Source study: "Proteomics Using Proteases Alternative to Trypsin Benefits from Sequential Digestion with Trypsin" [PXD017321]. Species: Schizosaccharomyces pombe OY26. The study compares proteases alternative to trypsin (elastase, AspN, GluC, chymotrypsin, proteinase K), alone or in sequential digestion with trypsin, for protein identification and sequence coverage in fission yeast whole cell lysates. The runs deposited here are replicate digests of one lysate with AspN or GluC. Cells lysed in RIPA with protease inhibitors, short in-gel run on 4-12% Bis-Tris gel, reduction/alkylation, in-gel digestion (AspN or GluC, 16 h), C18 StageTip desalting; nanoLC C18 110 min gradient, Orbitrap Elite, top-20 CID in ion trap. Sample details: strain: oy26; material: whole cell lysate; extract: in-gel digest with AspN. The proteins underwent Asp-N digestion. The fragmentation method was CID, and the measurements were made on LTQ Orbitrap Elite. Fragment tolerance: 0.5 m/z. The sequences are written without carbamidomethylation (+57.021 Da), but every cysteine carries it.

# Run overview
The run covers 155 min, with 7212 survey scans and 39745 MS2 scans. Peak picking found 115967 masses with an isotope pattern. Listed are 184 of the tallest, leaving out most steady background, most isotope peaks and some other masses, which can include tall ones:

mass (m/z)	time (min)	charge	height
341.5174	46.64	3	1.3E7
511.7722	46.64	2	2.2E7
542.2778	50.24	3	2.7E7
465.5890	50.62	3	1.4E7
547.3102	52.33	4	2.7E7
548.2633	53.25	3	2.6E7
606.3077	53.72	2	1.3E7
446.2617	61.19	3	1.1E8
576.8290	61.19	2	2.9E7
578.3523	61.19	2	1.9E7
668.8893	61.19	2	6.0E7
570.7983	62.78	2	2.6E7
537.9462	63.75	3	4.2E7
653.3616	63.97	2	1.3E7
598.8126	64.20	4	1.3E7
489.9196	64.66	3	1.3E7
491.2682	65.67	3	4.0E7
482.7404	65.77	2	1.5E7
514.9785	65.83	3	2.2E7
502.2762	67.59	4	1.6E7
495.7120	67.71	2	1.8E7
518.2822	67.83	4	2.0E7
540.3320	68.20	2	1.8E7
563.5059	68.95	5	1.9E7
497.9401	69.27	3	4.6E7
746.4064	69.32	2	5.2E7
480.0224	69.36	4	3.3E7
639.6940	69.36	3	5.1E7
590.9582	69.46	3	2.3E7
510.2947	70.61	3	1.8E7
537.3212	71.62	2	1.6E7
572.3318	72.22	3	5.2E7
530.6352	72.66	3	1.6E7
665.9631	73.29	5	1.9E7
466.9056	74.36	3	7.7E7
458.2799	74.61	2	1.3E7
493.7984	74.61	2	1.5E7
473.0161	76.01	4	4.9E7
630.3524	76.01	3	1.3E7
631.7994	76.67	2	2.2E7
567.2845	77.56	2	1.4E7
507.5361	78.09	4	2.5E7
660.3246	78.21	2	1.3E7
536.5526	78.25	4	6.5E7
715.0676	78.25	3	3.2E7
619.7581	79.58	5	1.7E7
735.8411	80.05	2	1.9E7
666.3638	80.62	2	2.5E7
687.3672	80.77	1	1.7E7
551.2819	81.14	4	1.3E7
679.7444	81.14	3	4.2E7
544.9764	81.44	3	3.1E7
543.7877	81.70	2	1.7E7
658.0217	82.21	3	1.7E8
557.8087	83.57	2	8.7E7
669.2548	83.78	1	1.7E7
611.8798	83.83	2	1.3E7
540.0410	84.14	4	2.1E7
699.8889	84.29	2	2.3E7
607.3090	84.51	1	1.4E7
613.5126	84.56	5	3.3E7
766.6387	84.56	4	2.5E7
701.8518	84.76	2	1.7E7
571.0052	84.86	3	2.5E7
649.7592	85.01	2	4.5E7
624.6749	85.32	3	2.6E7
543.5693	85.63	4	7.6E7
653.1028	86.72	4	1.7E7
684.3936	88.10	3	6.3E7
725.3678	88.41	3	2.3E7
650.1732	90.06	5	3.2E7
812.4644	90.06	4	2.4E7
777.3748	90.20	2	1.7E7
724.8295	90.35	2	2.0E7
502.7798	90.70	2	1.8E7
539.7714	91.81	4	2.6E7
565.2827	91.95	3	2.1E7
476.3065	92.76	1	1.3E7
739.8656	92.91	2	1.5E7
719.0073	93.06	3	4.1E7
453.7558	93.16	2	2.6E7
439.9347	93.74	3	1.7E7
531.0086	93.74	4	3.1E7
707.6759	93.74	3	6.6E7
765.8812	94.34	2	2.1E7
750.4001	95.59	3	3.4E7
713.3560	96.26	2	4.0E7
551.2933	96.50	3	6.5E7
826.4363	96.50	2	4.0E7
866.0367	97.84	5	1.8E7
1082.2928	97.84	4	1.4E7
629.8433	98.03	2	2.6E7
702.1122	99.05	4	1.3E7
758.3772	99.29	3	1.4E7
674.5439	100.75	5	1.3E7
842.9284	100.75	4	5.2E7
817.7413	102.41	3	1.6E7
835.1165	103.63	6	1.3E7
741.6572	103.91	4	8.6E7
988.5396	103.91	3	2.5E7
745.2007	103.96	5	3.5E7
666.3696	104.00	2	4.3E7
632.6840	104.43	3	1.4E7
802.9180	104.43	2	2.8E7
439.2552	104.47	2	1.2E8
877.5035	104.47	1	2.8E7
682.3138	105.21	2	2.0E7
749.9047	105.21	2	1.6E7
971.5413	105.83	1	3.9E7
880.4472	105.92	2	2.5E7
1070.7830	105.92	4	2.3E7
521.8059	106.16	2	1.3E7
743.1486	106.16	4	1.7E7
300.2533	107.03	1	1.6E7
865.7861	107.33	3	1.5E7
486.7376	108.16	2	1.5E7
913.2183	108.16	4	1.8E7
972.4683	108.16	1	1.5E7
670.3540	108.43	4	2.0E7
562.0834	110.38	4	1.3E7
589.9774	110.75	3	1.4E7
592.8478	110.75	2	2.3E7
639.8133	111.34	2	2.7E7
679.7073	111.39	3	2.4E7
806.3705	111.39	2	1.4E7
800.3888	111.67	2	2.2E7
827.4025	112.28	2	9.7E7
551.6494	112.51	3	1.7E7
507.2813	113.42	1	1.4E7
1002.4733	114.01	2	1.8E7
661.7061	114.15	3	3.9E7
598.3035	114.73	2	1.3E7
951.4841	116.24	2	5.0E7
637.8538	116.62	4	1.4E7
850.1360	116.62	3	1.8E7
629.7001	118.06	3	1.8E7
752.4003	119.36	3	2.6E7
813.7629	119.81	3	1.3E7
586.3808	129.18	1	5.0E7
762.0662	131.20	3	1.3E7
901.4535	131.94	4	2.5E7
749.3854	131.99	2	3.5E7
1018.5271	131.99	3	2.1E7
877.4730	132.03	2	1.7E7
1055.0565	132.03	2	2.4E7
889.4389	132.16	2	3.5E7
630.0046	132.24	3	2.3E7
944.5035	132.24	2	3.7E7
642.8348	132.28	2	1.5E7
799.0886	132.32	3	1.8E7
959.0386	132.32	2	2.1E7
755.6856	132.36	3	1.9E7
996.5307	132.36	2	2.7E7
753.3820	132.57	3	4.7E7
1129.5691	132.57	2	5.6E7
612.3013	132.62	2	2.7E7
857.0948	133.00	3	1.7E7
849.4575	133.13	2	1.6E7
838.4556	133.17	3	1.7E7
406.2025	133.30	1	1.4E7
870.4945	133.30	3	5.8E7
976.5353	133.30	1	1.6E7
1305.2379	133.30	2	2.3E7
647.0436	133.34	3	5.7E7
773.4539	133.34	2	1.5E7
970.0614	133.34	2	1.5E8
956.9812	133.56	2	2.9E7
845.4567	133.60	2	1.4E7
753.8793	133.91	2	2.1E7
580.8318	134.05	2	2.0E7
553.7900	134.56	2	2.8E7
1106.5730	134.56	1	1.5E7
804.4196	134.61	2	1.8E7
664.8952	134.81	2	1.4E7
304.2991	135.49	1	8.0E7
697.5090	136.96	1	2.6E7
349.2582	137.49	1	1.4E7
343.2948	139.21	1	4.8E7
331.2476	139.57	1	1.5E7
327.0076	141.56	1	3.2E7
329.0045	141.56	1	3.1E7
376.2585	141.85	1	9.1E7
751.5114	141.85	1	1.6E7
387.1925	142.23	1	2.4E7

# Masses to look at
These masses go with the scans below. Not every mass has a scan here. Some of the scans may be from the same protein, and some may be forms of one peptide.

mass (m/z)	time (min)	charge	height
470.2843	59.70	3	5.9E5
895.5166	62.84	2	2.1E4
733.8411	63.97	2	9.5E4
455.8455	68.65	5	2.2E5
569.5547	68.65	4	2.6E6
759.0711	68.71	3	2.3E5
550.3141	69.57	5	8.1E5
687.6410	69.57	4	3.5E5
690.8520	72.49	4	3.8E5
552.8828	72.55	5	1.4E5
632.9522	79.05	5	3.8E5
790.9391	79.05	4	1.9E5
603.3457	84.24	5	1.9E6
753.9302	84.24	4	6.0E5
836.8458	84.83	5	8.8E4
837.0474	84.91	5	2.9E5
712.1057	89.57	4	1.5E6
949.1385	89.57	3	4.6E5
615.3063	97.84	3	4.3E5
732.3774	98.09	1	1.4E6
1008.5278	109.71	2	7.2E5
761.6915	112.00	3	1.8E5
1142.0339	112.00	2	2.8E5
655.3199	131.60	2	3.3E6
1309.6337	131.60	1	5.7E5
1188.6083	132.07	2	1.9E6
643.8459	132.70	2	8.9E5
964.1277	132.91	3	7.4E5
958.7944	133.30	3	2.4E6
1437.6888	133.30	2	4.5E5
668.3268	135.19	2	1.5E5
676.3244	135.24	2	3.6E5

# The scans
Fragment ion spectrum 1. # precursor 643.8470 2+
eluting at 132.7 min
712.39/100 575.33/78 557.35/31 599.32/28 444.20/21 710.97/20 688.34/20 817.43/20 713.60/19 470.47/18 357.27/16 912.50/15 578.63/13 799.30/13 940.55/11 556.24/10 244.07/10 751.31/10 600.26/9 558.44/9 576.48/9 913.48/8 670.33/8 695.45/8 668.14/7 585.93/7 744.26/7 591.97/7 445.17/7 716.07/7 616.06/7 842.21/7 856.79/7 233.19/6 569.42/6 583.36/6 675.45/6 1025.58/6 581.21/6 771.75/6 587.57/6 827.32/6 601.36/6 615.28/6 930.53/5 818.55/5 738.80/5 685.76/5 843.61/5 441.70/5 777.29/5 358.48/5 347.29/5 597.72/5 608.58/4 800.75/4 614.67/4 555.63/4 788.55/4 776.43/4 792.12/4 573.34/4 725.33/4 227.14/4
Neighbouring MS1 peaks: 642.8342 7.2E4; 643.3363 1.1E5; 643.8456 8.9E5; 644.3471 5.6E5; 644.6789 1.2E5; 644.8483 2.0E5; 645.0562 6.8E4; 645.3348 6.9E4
Peptide matches:
1. DQIIEIDLNTL (0.99)
Source protein: Aconitate hydratase, mitochondrial (SPAC24C9.06c, O13966)
Matched peaks: 712.39 b6; 575.33 y5; 557.35 y5-H2O; 599.32 b5; 688.34 y6; 817.43 y7; 470.47 b4; 357.27 b3; 912.50 y8-H2O or a8; 940.55 b8; 244.07 b2; 600.26 b5 13C; 558.44 y5-H2O 13C; 576.48 y5 13C; 670.33 y6-H2O; 695.45 b6-NH3; 233.19 y2; 1025.58 y9-H2O; 581.21 b5-H2O; 930.53 y8; 818.55 y7 13C; 347.29 y3; 227.14 b2-NH3

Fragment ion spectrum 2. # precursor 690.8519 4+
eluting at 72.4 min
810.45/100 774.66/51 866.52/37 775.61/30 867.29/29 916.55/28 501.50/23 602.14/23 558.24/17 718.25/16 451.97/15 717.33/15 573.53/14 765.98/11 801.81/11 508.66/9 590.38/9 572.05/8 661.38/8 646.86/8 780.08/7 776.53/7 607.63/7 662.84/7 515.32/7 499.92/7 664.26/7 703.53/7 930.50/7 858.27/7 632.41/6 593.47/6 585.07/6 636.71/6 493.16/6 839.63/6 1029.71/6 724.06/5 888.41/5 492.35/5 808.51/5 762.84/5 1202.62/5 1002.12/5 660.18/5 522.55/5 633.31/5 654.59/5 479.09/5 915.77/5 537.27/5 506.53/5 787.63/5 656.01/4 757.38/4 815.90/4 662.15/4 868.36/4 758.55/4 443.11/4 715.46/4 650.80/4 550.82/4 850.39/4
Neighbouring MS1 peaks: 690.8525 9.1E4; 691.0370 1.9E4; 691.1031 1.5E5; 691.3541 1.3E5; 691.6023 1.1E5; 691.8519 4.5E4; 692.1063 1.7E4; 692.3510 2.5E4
Peptide matches:
1. DTMRKAGGIVLANACGPCIGQWKRT (0.99)
Source protein: Aconitate hydratase, mitochondrial (SPAC24C9.06c, O13966)
Matched peaks: 774.66 y13++; 866.52 y15++; 602.14 y10++; 718.25 y5; 717.33 y12++; 573.53 y9++; 590.38 y4; 572.05 b11++ or b17+++; 780.08 b15++; 703.53 b6; 930.50 b9; 632.41 b5; 888.41 y7; 808.51 b16++; 1202.62 y10

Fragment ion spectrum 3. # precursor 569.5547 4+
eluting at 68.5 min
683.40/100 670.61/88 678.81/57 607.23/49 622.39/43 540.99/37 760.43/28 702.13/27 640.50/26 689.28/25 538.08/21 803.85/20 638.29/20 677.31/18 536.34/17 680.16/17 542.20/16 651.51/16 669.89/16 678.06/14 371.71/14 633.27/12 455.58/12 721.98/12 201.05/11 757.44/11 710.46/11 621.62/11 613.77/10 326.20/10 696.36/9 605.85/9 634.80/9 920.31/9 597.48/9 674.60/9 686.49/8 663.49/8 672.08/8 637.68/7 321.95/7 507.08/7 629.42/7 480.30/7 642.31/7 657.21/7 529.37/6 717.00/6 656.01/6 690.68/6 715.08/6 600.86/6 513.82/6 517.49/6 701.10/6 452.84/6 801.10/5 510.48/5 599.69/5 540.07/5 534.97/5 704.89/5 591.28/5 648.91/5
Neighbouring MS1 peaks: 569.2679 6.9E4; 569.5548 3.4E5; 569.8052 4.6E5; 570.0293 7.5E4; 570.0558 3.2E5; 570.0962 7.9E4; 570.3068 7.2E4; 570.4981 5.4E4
Peptide matches:
1. DIERGVSYLKLRPDRVACQ (0.99)
Source protein: Aconitate hydratase, mitochondrial (SPAC24C9.06c, O13966)
Matched peaks: 683.40 y17+++; 670.61 b6; 678.81 y11++; 803.85 y13++; 638.29 b11++; 633.27 y5; 201.05 a2; 757.44 b7; 710.46 b18+++; 920.31 b8; 517.49 b9++

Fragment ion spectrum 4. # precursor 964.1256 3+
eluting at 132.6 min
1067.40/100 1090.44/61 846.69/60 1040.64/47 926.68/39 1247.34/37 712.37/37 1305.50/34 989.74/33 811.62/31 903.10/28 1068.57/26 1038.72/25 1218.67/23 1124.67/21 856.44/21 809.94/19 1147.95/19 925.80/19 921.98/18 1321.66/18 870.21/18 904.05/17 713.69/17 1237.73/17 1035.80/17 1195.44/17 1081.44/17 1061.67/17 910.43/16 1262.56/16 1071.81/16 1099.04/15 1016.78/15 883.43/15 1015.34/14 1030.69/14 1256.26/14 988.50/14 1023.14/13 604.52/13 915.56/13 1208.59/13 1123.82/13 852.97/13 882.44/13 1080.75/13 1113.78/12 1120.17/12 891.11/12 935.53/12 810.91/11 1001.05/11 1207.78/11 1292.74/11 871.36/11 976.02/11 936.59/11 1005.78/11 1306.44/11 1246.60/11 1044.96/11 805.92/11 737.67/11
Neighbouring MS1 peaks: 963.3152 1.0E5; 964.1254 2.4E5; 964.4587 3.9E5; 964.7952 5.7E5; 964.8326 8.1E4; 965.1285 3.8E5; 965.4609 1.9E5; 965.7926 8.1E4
Peptide matches:
1. DATAQMAILQFMSAGM(ox)PEVAVPVTVHC (0.70)
2. DATAQMAILQFM(ox)SAGMPEVAVPVTVHC (0.20)
The site of the modification is ambiguous.
Source protein: Aconitate hydratase, mitochondrial (SPAC24C9.06c, O13966)
Matched peaks under the best match: 1090.44 b21++; 1040.64 b20++; 712.37 y6; 811.62 y7; 1321.66 b12; 988.50 y18++; 604.52 y11++; 915.56 b9; 882.44 y8; 891.11 b17++; 1207.78 y11; 1044.96 y19++

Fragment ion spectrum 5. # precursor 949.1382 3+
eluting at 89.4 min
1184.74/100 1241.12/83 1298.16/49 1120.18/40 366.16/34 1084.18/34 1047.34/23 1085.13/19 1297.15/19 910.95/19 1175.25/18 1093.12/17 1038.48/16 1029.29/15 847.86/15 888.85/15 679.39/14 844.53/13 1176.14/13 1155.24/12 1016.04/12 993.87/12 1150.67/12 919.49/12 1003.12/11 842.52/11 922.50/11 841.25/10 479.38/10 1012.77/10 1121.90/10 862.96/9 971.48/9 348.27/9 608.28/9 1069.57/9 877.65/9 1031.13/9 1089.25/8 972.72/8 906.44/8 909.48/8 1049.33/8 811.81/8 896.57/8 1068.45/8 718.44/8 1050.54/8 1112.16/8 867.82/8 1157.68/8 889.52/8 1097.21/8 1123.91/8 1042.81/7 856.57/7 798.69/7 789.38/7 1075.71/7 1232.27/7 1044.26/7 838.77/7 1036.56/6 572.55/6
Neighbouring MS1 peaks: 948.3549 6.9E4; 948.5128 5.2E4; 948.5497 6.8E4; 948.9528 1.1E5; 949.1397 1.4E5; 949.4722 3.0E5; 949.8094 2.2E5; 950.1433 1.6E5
Peptide matches:
1. DHLIEAYEGGPIDLERANVTNKEVY (0.99)
Source protein: Aconitate hydratase, mitochondrial (SPAC24C9.06c, O13966)
Matched peaks: 366.16 b3; 1084.18 y19++; 1047.34 b19++; 1297.15 y23++; 910.95 y24+++; 1175.25 y21-H2O++; 679.39 b6; 842.52 b7; 479.38 b4 or y12+++; 971.48 b8; 608.28 b5; 909.48 y16++; 718.44 y12++

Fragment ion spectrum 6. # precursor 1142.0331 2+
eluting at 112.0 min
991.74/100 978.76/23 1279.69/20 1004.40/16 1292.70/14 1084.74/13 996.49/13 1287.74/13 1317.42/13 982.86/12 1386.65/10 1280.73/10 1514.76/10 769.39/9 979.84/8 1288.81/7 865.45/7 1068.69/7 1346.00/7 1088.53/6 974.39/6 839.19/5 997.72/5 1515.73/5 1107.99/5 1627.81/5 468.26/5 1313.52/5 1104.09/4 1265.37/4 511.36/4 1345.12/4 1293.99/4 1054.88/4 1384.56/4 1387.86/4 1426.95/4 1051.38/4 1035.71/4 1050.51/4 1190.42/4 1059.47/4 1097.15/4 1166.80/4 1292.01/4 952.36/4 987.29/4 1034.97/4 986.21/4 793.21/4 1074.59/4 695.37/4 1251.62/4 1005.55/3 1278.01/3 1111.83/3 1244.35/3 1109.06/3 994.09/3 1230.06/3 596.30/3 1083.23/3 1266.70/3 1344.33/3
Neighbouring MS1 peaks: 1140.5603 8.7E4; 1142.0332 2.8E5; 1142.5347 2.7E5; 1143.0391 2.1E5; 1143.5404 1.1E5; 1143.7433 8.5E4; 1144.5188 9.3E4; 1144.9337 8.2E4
Peptide matches:
1. DWPQELKVGLIGSCTNSSYE (0.99)
Source protein: Aconitate hydratase, mitochondrial (SPAC24C9.06c, O13966)
Matched peaks: 991.74 y18++; 1279.69 b11; 1004.40 y9; 1084.74 y19++; 996.49 b8; 1287.74 y12; 1386.65 y13; 1280.73 b11 13C; 1514.76 y14; 769.39 b6; 1288.81 y12 13C; 1515.73 y14 13C; 1627.81 y15; 1166.80 b10; 1005.55 y9 13C

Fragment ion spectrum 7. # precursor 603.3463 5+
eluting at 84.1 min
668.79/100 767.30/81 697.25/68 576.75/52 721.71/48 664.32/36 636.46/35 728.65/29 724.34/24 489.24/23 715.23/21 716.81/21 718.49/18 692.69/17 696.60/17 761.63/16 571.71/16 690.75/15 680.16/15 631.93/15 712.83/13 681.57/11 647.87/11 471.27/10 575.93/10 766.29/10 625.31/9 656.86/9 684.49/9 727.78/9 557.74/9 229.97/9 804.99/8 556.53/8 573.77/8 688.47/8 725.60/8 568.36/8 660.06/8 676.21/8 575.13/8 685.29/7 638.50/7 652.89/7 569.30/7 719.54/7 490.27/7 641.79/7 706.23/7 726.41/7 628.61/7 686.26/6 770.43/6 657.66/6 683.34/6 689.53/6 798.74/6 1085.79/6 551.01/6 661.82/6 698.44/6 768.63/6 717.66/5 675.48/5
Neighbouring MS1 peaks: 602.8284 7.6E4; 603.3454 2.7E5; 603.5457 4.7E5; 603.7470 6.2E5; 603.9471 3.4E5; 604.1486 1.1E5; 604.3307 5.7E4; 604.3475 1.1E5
Peptide matches:
1. DNLEIVKKRLNRPLTYSEKILYGHL (0.90)
Source protein: Aconitate hydratase, mitochondrial (SPAC24C9.06c, O13966)
Matched peaks: 767.30 y13++; 697.25 y6-H2O; 724.34 b18+++; 489.24 y4; 715.23 y6; 471.27 y4-H2O or b8++; 684.49 b6; 229.97 b2; 568.36 b5-NH3; 490.27 y4 13C; 1085.79 b18++; 698.44 y6-H2O 13C

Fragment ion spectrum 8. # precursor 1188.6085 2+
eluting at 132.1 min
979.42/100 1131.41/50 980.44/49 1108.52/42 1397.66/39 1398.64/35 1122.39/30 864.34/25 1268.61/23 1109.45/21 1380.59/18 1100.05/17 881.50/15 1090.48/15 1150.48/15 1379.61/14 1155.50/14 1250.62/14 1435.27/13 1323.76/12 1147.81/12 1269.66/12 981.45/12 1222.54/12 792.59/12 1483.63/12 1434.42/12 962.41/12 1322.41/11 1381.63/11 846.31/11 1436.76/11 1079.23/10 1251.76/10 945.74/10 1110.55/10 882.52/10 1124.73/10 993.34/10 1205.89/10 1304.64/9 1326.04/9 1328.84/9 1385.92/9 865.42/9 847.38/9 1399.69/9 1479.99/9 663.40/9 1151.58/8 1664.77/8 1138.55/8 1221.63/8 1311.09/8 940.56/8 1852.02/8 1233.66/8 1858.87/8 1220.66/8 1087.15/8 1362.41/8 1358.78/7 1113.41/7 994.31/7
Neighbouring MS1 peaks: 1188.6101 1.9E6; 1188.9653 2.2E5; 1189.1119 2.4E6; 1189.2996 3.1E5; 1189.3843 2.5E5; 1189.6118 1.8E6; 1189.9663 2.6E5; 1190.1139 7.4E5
Against scan 1, the neutral mass is about 1089.52 Da heavier. The peaks in common include that scan's b8. Shifted by that mass: scan 1's y3 to 1436.76 (y13 here), y5 to 1664.77 (y15 here).
Peptide matches:
1. DQIIEIDLNTLEPHLNGPFTP (0.90)
Source protein: Aconitate hydratase, mitochondrial (SPAC24C9.06c, O13966)
Matched peaks: 979.42 y9; 1131.41 y20++ or b20++; 980.44 y9 13C; 1108.52 y10; 1397.66 b12; 1398.64 b12 13C; 864.34 y8-H2O; 1268.61 b11; 1109.45 y10 13C; 1380.59 b12-NH3; 1090.48 y10-H2O; 1379.61 b12-H2O; 1155.50 b10; 1250.62 b11-H2O; 1269.66 b11 13C; 962.41 y9-NH3; 1381.63 b12-NH3 13C; 1436.76 y13; 1251.76 b11-H2O 13C; 1304.64 y12-H2O; 1664.77 y15; 1138.55 b10-NH3; 1221.63 y11; 940.56 b8; 1858.87 b16

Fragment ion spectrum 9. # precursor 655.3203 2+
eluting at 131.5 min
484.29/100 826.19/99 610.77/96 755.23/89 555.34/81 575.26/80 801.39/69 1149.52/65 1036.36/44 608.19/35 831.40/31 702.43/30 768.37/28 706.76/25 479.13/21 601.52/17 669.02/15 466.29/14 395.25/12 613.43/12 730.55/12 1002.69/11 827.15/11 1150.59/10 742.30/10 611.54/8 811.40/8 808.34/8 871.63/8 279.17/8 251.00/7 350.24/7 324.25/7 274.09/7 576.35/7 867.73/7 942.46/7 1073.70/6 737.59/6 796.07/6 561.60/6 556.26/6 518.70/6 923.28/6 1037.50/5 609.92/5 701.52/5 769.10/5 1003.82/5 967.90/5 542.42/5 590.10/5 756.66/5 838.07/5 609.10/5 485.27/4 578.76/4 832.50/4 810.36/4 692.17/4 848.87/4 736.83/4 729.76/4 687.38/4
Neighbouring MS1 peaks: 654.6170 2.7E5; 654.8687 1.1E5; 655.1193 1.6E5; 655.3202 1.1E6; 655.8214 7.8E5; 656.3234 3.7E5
Peptide matches:
1. DYAEEFAPIIAA (0.99)
Source protein: Aconitate hydratase, mitochondrial (SPAC24C9.06c, O13966)
Matched peaks: 484.29 y5; 826.19 b7; 755.23 b6; 555.34 y6; 1149.52 b10; 1036.36 b9; 608.19 b5; 831.40 y8; 702.43 y7; 479.13 b4; 466.29 y5-H2O; 827.15 b7 13C; 1150.59 b10 13C; 808.34 b7-H2O; 279.17 b2; 251.00 a2; 350.24 b3; 274.09 y3; 942.46 y9-H2O; 556.26 y6 13C; 923.28 b8; 1037.50 b9 13C; 590.10 b5-H2O; 609.10 b5 13C; 485.27 y5 13C; 832.50 y8 13C

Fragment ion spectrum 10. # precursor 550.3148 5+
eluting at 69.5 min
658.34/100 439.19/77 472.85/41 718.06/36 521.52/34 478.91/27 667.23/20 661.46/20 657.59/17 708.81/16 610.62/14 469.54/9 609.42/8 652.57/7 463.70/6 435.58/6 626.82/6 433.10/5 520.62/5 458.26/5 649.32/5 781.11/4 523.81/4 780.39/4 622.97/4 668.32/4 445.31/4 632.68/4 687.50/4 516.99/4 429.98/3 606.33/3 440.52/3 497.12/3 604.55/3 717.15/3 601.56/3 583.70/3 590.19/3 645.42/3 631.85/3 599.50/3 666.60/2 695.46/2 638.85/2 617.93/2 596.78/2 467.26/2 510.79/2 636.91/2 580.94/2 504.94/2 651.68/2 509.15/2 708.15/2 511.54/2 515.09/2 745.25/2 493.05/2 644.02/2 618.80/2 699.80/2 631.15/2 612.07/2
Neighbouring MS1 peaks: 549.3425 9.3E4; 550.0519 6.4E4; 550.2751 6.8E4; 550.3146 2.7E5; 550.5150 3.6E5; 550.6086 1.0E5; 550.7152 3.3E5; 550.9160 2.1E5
Peptide matches:
1. DKGIKTKSLFTITPGSEQVRATLTR (0.90)
Source protein: Aconitate hydratase, mitochondrial (SPAC24C9.06c, O13966)
Matched peaks: 658.34 y12++; 439.19 y12+++; 472.85 y13+++ or y8++; 478.91 b13+++; 667.23 b12++; 610.62 b11++; 609.42 y11++

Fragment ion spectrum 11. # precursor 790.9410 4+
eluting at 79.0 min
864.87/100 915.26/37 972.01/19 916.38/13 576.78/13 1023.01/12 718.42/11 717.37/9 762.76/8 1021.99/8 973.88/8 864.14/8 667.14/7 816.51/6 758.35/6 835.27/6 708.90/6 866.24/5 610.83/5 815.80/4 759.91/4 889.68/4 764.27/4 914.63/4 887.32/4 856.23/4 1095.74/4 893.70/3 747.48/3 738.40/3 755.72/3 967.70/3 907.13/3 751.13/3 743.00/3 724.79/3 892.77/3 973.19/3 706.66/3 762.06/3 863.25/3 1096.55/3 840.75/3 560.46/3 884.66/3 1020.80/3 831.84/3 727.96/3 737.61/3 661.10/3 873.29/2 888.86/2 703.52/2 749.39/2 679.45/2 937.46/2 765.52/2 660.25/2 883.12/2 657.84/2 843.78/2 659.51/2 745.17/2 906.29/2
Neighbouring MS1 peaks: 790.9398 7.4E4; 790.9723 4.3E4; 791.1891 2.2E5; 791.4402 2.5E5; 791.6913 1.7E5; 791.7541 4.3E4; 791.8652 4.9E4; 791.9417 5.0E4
Peptide matches:
1. DKGIKTKSLFTITPGSEQVRATLTRDGQL (0.90)
Source protein: Aconitate hydratase, mitochondrial (SPAC24C9.06c, O13966)
Matched peaks: 864.87 y16++; 915.26 y17++; 972.01 y18++; 576.78 y16+++; 717.37 b13++; 762.76 y21-H2O+++ or y21-NH3+++; 1021.99 y19++

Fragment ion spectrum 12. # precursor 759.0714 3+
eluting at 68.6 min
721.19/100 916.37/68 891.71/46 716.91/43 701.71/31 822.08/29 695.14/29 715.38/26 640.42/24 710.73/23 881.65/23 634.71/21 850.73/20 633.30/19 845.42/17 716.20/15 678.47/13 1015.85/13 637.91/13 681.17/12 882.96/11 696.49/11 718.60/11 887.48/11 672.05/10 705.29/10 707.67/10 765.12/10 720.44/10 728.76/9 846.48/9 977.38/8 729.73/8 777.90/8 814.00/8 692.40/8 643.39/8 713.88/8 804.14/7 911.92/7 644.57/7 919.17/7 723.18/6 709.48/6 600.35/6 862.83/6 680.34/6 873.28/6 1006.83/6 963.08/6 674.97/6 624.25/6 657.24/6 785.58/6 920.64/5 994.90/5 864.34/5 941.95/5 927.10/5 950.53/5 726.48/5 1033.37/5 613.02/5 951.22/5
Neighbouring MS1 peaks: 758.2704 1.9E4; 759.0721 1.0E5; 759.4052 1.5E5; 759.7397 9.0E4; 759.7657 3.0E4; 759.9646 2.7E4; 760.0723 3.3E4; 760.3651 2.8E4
The same neutral mass as scan 3, at another charge and at about the same time. Recurring here: that scan's b11++, y5 and y11++.
Peptide matches:
1. DIERGVSYLKLRPDRVACQ (0.90)
Source protein: Aconitate hydratase, mitochondrial (SPAC24C9.06c, O13966)
Matched peaks: 721.19 y18+++; 822.08 b14++; 881.65 y15++; 633.30 y5; 845.42 y7; 678.47 y11++; 637.91 b11++; 846.48 y7 13C

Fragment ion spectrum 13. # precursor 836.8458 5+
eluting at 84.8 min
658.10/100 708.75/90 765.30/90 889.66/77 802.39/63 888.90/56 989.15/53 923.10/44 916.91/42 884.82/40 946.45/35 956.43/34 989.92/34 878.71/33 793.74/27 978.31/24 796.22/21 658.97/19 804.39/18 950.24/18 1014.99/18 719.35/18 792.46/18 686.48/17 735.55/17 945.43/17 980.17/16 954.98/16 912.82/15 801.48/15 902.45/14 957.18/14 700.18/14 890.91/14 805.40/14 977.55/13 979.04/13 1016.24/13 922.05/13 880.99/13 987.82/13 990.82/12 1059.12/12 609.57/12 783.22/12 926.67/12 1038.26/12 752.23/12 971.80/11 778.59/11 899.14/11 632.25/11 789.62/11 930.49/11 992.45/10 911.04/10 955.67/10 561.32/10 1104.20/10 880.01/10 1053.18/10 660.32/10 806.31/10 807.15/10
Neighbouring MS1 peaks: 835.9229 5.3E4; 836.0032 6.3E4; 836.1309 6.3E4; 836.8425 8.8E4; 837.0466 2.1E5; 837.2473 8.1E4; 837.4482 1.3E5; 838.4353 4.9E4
Peptide matches:
1. DMSRAASICQQAIDKGIKTKSLFTITPGSEQVRATLTR with an M+1 precursor (0.85)
Source protein: Aconitate hydratase, mitochondrial (SPAC24C9.06c, O13966)
Matched peaks: 658.10 y12++; 989.15 y18++; 916.91 y25+++; 884.82 b24+++; 719.35 b7; 1038.26 b19++; 632.25 b6; 992.45 b9; 561.32 y5 or b5; 1053.18 y19++

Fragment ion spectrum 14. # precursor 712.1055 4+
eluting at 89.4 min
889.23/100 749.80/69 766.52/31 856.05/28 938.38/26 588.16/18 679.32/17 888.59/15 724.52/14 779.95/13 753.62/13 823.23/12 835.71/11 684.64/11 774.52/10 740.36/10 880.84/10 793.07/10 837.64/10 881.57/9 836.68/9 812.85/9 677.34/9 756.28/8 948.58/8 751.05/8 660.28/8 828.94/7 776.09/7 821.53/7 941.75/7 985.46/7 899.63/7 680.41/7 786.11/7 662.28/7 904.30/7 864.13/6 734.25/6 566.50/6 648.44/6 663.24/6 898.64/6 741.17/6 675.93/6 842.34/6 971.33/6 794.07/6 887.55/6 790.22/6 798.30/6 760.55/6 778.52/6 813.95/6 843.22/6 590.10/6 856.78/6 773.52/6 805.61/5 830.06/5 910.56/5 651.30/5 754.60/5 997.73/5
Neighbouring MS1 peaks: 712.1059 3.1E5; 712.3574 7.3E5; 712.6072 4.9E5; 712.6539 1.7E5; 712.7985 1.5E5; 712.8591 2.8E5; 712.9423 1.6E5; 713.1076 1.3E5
Peptide matches:
1. DHLIEAYEGGPIDLERANVTNKEVY (0.99)
Source protein: Aconitate hydratase, mitochondrial (SPAC24C9.06c, O13966)
Matched peaks: 889.23 b24+++; 856.05 b23+++; 938.38 y17++; 679.32 b6; 753.62 b14-H2O++ or y6; 880.84 y15++; 680.41 b6 13C; 842.34 b7

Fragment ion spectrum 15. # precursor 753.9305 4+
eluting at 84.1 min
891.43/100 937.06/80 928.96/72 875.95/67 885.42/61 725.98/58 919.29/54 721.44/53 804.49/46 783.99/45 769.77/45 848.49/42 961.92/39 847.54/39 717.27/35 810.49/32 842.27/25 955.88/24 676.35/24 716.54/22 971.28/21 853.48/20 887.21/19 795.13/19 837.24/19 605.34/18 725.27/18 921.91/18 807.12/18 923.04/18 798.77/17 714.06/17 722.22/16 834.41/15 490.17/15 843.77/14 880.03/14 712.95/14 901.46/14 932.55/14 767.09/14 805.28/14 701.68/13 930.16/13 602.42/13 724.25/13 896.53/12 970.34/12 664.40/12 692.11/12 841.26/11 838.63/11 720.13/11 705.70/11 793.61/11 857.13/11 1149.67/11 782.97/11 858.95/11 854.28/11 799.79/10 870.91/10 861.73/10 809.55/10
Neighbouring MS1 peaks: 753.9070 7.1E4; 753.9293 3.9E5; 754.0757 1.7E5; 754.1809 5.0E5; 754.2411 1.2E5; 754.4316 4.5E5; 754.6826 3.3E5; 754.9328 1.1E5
Peptide matches:
1. DNLEIVKKRLNRPLTYSEKILYGHL (0.90)
Source protein: Aconitate hydratase, mitochondrial (SPAC24C9.06c, O13966)
Matched peaks: 928.96 y23+++; 810.49 y20+++; 605.34 b10++; 602.42 y5; 1149.67 b19++

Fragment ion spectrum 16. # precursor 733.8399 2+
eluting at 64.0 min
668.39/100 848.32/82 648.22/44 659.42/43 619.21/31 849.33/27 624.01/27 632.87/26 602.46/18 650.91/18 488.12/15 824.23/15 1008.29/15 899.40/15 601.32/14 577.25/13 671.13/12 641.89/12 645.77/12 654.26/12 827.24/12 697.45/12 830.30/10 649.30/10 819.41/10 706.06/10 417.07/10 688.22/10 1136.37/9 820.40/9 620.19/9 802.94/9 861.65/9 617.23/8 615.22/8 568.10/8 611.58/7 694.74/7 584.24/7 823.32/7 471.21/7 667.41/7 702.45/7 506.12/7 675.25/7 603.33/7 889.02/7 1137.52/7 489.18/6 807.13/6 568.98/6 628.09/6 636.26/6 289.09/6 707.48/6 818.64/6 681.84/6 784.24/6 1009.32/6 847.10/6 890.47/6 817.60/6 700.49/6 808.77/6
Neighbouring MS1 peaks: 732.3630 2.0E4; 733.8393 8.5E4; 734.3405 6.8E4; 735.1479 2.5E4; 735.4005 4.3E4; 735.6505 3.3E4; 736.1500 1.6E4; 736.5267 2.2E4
Peptide matches:
1. DM(ox)SRAASICQQAI (0.99)
Source protein: Aconitate hydratase, mitochondrial (SPAC24C9.06c, O13966)
Matched peaks: 668.39 b12++; 848.32 b8; 648.22 b6; 659.42 b12-H2O++; 619.21 y5; 849.33 b8 13C; 632.87 b11++; 488.12 b4-H2O; 1008.29 b9; 601.32 y5-H2O; 577.25 b5; 830.30 b8-H2O; 649.30 b6 13C; 819.41 y7; 1136.37 b10; 620.19 y5 13C; 506.12 b4; 1137.52 b10 13C; 1009.32 b9 13C; 890.47 y8

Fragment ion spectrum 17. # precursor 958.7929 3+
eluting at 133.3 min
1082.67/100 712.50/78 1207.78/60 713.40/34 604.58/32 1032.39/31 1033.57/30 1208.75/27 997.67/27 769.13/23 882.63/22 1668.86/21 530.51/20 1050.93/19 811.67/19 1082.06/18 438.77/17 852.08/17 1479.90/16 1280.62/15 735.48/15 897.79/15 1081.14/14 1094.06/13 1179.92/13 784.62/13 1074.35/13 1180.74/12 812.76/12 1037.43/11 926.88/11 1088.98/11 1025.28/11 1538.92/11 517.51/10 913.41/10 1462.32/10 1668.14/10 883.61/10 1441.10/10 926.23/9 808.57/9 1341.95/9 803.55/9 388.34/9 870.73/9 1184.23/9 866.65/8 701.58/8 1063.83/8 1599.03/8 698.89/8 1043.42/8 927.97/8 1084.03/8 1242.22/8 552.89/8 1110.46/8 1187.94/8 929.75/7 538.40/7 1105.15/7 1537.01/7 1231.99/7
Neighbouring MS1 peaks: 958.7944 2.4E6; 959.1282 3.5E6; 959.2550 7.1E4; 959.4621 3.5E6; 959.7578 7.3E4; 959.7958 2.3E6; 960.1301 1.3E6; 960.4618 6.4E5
Peptide matches:
1. DATAQMAILQFMSAGMPEVAVPVTVHC (0.90)
Source protein: Aconitate hydratase, mitochondrial (SPAC24C9.06c, O13966)
Matched peaks: 712.50 y6; 1207.78 y11; 713.40 y6 13C; 604.58 y11++; 1032.39 b20++; 1208.75 y11 13C; 769.13 b15++; 882.63 y8; 811.67 y7; 1082.06 b21++; 1479.90 b14; 1280.62 b25++; 812.76 y7 13C; 1037.43 y19++; 883.61 y8 13C; 1537.01 b15

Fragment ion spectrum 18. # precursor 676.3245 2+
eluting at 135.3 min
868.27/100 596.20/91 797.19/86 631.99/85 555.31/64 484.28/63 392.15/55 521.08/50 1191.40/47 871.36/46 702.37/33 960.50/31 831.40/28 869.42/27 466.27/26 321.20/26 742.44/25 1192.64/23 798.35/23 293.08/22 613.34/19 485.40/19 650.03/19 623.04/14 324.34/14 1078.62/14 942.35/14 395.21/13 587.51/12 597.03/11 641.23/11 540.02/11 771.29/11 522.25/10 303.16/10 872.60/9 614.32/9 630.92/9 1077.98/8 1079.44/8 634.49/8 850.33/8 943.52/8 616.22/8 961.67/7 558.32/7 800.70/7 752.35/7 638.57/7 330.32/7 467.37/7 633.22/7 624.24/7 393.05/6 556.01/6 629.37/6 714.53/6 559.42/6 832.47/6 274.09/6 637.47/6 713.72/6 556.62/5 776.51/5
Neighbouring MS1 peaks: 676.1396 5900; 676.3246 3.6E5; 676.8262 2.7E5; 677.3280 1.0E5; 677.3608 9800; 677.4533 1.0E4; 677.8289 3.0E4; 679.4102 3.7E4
Compared with scan 9, the neutral mass is about 42.01 Da heavier. Shared peaks include scan 9's y3, y5, y6, y7 and y8. Moved by the same mass: that scan's b2 to 321.20, b3 to 392.15, b4 to 521.08, b5 to 650.03, b6 to 797.19.
Peptide matches:
1. (ac)-DYAEEFAPIIAA (0.90)
Source protein: Aconitate hydratase, mitochondrial (SPAC24C9.06c, O13966)
Matched peaks: 868.27 b7; 797.19 b6; 555.31 y6; 484.28 y5; 392.15 b3; 521.08 b4; 1191.40 b10; 702.37 y7; 960.50 y9; 831.40 y8; 869.42 b7 13C; 466.27 y5-H2O; 321.20 b2; 798.35 b6 13C; 293.08 a2; 485.40 y5 13C; 650.03 b5; 1078.62 b9; 942.35 y9-H2O; 522.25 b4 13C; 303.16 b2-H2O; 1079.44 b9 13C; 850.33 b7-H2O; 943.52 y9-H2O 13C; 961.67 y9 13C; 467.37 y5-H2O 13C; 393.05 b3 13C; 832.47 y8 13C; 274.09 y3

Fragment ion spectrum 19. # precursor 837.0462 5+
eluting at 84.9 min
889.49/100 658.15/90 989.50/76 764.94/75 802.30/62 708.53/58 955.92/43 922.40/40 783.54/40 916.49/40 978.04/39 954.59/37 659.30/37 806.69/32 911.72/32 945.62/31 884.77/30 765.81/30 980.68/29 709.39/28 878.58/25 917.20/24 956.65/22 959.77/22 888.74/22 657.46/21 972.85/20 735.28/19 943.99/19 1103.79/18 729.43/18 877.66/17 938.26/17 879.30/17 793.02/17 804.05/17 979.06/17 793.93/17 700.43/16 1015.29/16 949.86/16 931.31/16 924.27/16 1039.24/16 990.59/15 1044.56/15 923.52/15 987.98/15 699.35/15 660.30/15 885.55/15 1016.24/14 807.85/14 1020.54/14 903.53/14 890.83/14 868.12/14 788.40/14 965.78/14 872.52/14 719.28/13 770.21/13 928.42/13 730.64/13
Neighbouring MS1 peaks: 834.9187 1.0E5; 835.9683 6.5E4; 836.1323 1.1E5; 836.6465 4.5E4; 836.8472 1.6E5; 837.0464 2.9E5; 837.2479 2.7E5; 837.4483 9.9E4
Peptide matches:
1. DMSRAASICQQAIDKGIKTKSLFTITPGSEQVRATLTR with an M+2 precursor (0.85)
Source protein: Aconitate hydratase, mitochondrial (SPAC24C9.06c, O13966)
Matched peaks: 922.40 b25+++; 978.04 y27+++; 954.59 y26+++; 884.77 b24+++; 1103.79 y20++; 719.28 b7

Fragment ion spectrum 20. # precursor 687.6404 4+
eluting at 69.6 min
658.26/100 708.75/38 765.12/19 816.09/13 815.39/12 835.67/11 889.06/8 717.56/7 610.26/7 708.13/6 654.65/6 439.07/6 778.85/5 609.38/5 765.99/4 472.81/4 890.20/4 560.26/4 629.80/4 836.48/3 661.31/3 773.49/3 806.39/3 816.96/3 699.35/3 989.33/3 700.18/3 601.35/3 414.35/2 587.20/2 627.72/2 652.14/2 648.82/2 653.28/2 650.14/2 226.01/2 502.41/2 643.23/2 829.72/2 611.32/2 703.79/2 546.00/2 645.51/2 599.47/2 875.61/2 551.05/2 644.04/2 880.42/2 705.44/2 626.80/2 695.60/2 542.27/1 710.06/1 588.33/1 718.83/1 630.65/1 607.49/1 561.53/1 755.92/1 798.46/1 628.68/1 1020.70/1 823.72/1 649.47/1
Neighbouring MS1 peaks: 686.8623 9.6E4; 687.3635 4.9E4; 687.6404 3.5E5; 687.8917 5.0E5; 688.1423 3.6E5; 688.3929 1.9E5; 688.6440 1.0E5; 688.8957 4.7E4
Against scan 11, this peptide measures about 413.20 Da lighter. Moved by the same mass, divided by the ion's charge: that scan's y16++ to 658.26 (y12++ here), y17++ to 708.75 (y13++ here), y18++ to 765.12 (y14++ here), y19++ to 815.39 (y15++ here).
Peptide matches:
1. DKGIKTKSLFTITPGSEQVRATLTR (0.99)
Source protein: Aconitate hydratase, mitochondrial (SPAC24C9.06c, O13966)
Matched peaks: 658.26 y12++; 708.75 y13++; 765.12 y14++; 815.39 y15++; 835.67 y23+++; 889.06 y16++; 609.38 y11++; 989.33 y18++; 414.35 b4

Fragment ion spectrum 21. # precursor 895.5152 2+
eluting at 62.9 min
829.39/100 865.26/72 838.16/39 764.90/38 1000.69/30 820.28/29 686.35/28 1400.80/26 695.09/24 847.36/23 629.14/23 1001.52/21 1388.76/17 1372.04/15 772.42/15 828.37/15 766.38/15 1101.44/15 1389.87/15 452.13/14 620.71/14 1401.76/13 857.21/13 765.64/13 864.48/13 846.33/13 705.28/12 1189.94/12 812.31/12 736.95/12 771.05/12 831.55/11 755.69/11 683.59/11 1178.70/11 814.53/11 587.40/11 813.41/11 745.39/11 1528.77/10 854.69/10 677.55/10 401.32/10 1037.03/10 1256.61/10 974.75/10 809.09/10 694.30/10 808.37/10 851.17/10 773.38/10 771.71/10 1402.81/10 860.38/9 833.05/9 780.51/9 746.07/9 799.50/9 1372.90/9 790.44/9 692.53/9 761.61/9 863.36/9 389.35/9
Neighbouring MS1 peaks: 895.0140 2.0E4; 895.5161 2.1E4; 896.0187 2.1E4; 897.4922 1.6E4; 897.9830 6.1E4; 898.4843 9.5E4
Peptide matches:
1. DLATPISKFKEAVKKN with an M+1 precursor (0.99)
Source protein: Aconitate hydratase, mitochondrial (SPAC24C9.06c, O13966)
Matched peaks: 829.39 b15++; 764.90 b14++; 1400.80 b13; 695.09 y12++; 1388.76 y12; 1101.44 b10; 1389.87 y12 13C; 1401.76 b13 13C; 1178.70 y10; 745.39 y13++; 1528.77 b14; 401.32 b4; 808.37 b8-H2O; 799.50 y7-NH3; 389.35 y3

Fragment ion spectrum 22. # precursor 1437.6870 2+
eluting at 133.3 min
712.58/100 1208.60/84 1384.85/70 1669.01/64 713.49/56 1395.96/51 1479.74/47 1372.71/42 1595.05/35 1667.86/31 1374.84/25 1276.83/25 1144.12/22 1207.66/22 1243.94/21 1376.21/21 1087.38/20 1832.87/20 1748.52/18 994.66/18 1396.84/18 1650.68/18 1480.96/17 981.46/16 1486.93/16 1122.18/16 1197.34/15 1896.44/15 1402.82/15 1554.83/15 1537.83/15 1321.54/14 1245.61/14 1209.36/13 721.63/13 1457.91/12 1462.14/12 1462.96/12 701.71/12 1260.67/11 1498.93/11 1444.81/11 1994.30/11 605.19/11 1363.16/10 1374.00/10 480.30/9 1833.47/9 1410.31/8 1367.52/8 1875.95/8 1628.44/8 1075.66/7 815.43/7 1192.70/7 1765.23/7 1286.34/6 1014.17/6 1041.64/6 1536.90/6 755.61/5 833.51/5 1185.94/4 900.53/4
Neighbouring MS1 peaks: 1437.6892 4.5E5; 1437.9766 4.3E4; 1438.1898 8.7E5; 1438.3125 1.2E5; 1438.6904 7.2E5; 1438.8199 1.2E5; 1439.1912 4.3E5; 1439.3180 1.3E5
The same neutral mass as scan 17, at another charge and at about the same time. The peaks in common include that scan's b14, b15, y6 and y11.
Peptide matches:
1. DATAQMAILQFMSAGMPEVAVPVTVHC (0.90)
Source protein: Aconitate hydratase, mitochondrial (SPAC24C9.06c, O13966)
Matched peaks: 712.58 y6; 713.49 y6 13C; 1395.96 y13; 1479.74 b14; 1667.86 b16; 1207.66 y11; 1396.84 y13 13C; 1650.68 b16-NH3; 981.46 y9; 1321.54 b12; 1875.95 b18-H2O; 1536.90 b15

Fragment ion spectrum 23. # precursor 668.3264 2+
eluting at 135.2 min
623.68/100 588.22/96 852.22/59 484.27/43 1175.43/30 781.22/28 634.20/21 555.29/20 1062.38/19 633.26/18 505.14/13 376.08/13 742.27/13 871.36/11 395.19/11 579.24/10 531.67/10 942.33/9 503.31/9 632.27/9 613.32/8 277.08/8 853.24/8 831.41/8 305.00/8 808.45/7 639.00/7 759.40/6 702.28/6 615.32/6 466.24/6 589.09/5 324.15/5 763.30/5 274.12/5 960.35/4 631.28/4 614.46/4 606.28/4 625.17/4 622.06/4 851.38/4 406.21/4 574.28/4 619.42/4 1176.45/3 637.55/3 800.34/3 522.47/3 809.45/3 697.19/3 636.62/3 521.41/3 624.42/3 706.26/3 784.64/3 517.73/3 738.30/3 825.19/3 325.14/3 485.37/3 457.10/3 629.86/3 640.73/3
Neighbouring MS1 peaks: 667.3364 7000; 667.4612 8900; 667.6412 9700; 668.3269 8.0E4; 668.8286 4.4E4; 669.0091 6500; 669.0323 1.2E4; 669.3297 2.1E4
Against scan 9, the neutral mass is about 26.01 Da heavier. The peaks in common include scan 9's y3, y5, y6, y7 and y8. Shifted by that mass: that scan's b2 to 305.00, b3 to 376.08, b4 to 505.14, b5 to 634.20, b6 to 781.22.
Peptide matches:
1. (+26)-DYAEEFAPIIAA (0.90)
Source protein: Aconitate hydratase, mitochondrial (SPAC24C9.06c, O13966)
Matched peaks: 852.22 b7; 484.27 y5; 1175.43 b10; 781.22 b6; 634.20 b5; 555.29 y6; 1062.38 b9; 505.14 b4; 376.08 b3; 277.08 a2; 853.24 b7 13C; 831.41 y8; 305.00 b2; 702.28 y7; 466.24 y5-H2O; 763.30 b6-H2O; 274.12 y3; 960.35 y9; 485.37 y5 13C

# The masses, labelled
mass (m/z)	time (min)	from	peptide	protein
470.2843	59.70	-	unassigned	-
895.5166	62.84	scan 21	DLATPISKFKEAVKKN with an M+1 precursor	SPAC24C9.06c
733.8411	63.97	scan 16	DM(ox)SRAASICQQAI	SPAC24C9.06c
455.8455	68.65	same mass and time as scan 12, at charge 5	DIERGVSYLKLRPDRVACQ	SPAC24C9.06c
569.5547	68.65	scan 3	DIERGVSYLKLRPDRVACQ	SPAC24C9.06c
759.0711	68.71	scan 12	DIERGVSYLKLRPDRVACQ	SPAC24C9.06c
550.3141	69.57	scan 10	DKGIKTKSLFTITPGSEQVRATLTR	SPAC24C9.06c
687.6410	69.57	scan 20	DKGIKTKSLFTITPGSEQVRATLTR	SPAC24C9.06c
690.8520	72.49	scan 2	DTMRKAGGIVLANACGPCIGQWKRT	SPAC24C9.06c
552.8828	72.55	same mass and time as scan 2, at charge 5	DTMRKAGGIVLANACGPCIGQWKRT	SPAC24C9.06c
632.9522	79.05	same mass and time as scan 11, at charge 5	DKGIKTKSLFTITPGSEQVRATLTRDGQL	SPAC24C9.06c
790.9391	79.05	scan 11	DKGIKTKSLFTITPGSEQVRATLTRDGQL	SPAC24C9.06c
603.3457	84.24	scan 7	DNLEIVKKRLNRPLTYSEKILYGHL	SPAC24C9.06c
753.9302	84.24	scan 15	DNLEIVKKRLNRPLTYSEKILYGHL	SPAC24C9.06c
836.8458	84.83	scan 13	DMSRAASICQQAIDKGIKTKSLFTITPGSEQVRATLTR with an M+1 precursor	SPAC24C9.06c
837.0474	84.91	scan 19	DMSRAASICQQAIDKGIKTKSLFTITPGSEQVRATLTR with an M+2 precursor	SPAC24C9.06c
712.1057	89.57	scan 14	DHLIEAYEGGPIDLERANVTNKEVY	SPAC24C9.06c
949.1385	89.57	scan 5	DHLIEAYEGGPIDLERANVTNKEVY	SPAC24C9.06c
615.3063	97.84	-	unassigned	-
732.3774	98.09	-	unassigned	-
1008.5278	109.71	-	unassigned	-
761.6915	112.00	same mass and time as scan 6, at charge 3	DWPQELKVGLIGSCTNSSYE	SPAC24C9.06c
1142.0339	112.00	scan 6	DWPQELKVGLIGSCTNSSYE	SPAC24C9.06c
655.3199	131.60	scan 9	DYAEEFAPIIAA	SPAC24C9.06c
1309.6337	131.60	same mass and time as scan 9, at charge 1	DYAEEFAPIIAA	SPAC24C9.06c
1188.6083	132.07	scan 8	DQIIEIDLNTLEPHLNGPFTP	SPAC24C9.06c
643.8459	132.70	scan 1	DQIIEIDLNTL	SPAC24C9.06c
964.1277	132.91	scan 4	DATAQMAILQFMSAGM(ox)PEVAVPVTVHC (site uncertain)	SPAC24C9.06c
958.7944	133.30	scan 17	DATAQMAILQFMSAGMPEVAVPVTVHC	SPAC24C9.06c
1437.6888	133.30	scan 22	DATAQMAILQFMSAGMPEVAVPVTVHC	SPAC24C9.06c
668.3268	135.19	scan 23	(+26)-DYAEEFAPIIAA	SPAC24C9.06c
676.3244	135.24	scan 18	(ac)-DYAEEFAPIIAA	SPAC24C9.06c

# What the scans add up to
- Scans 1, 2, 3, 4, 5, 6, 7, 8, 9, 10, 11, 12, 13, 14, 15, 16, 17, 18, 19, 20, 21, 22 and 23: 14 peptides of Aconitate hydratase, mitochondrial (SPAC24C9.06c, O13966). These scans cover residues 57-81, 88-158, 324-335 and 342-465 of its 789 residues.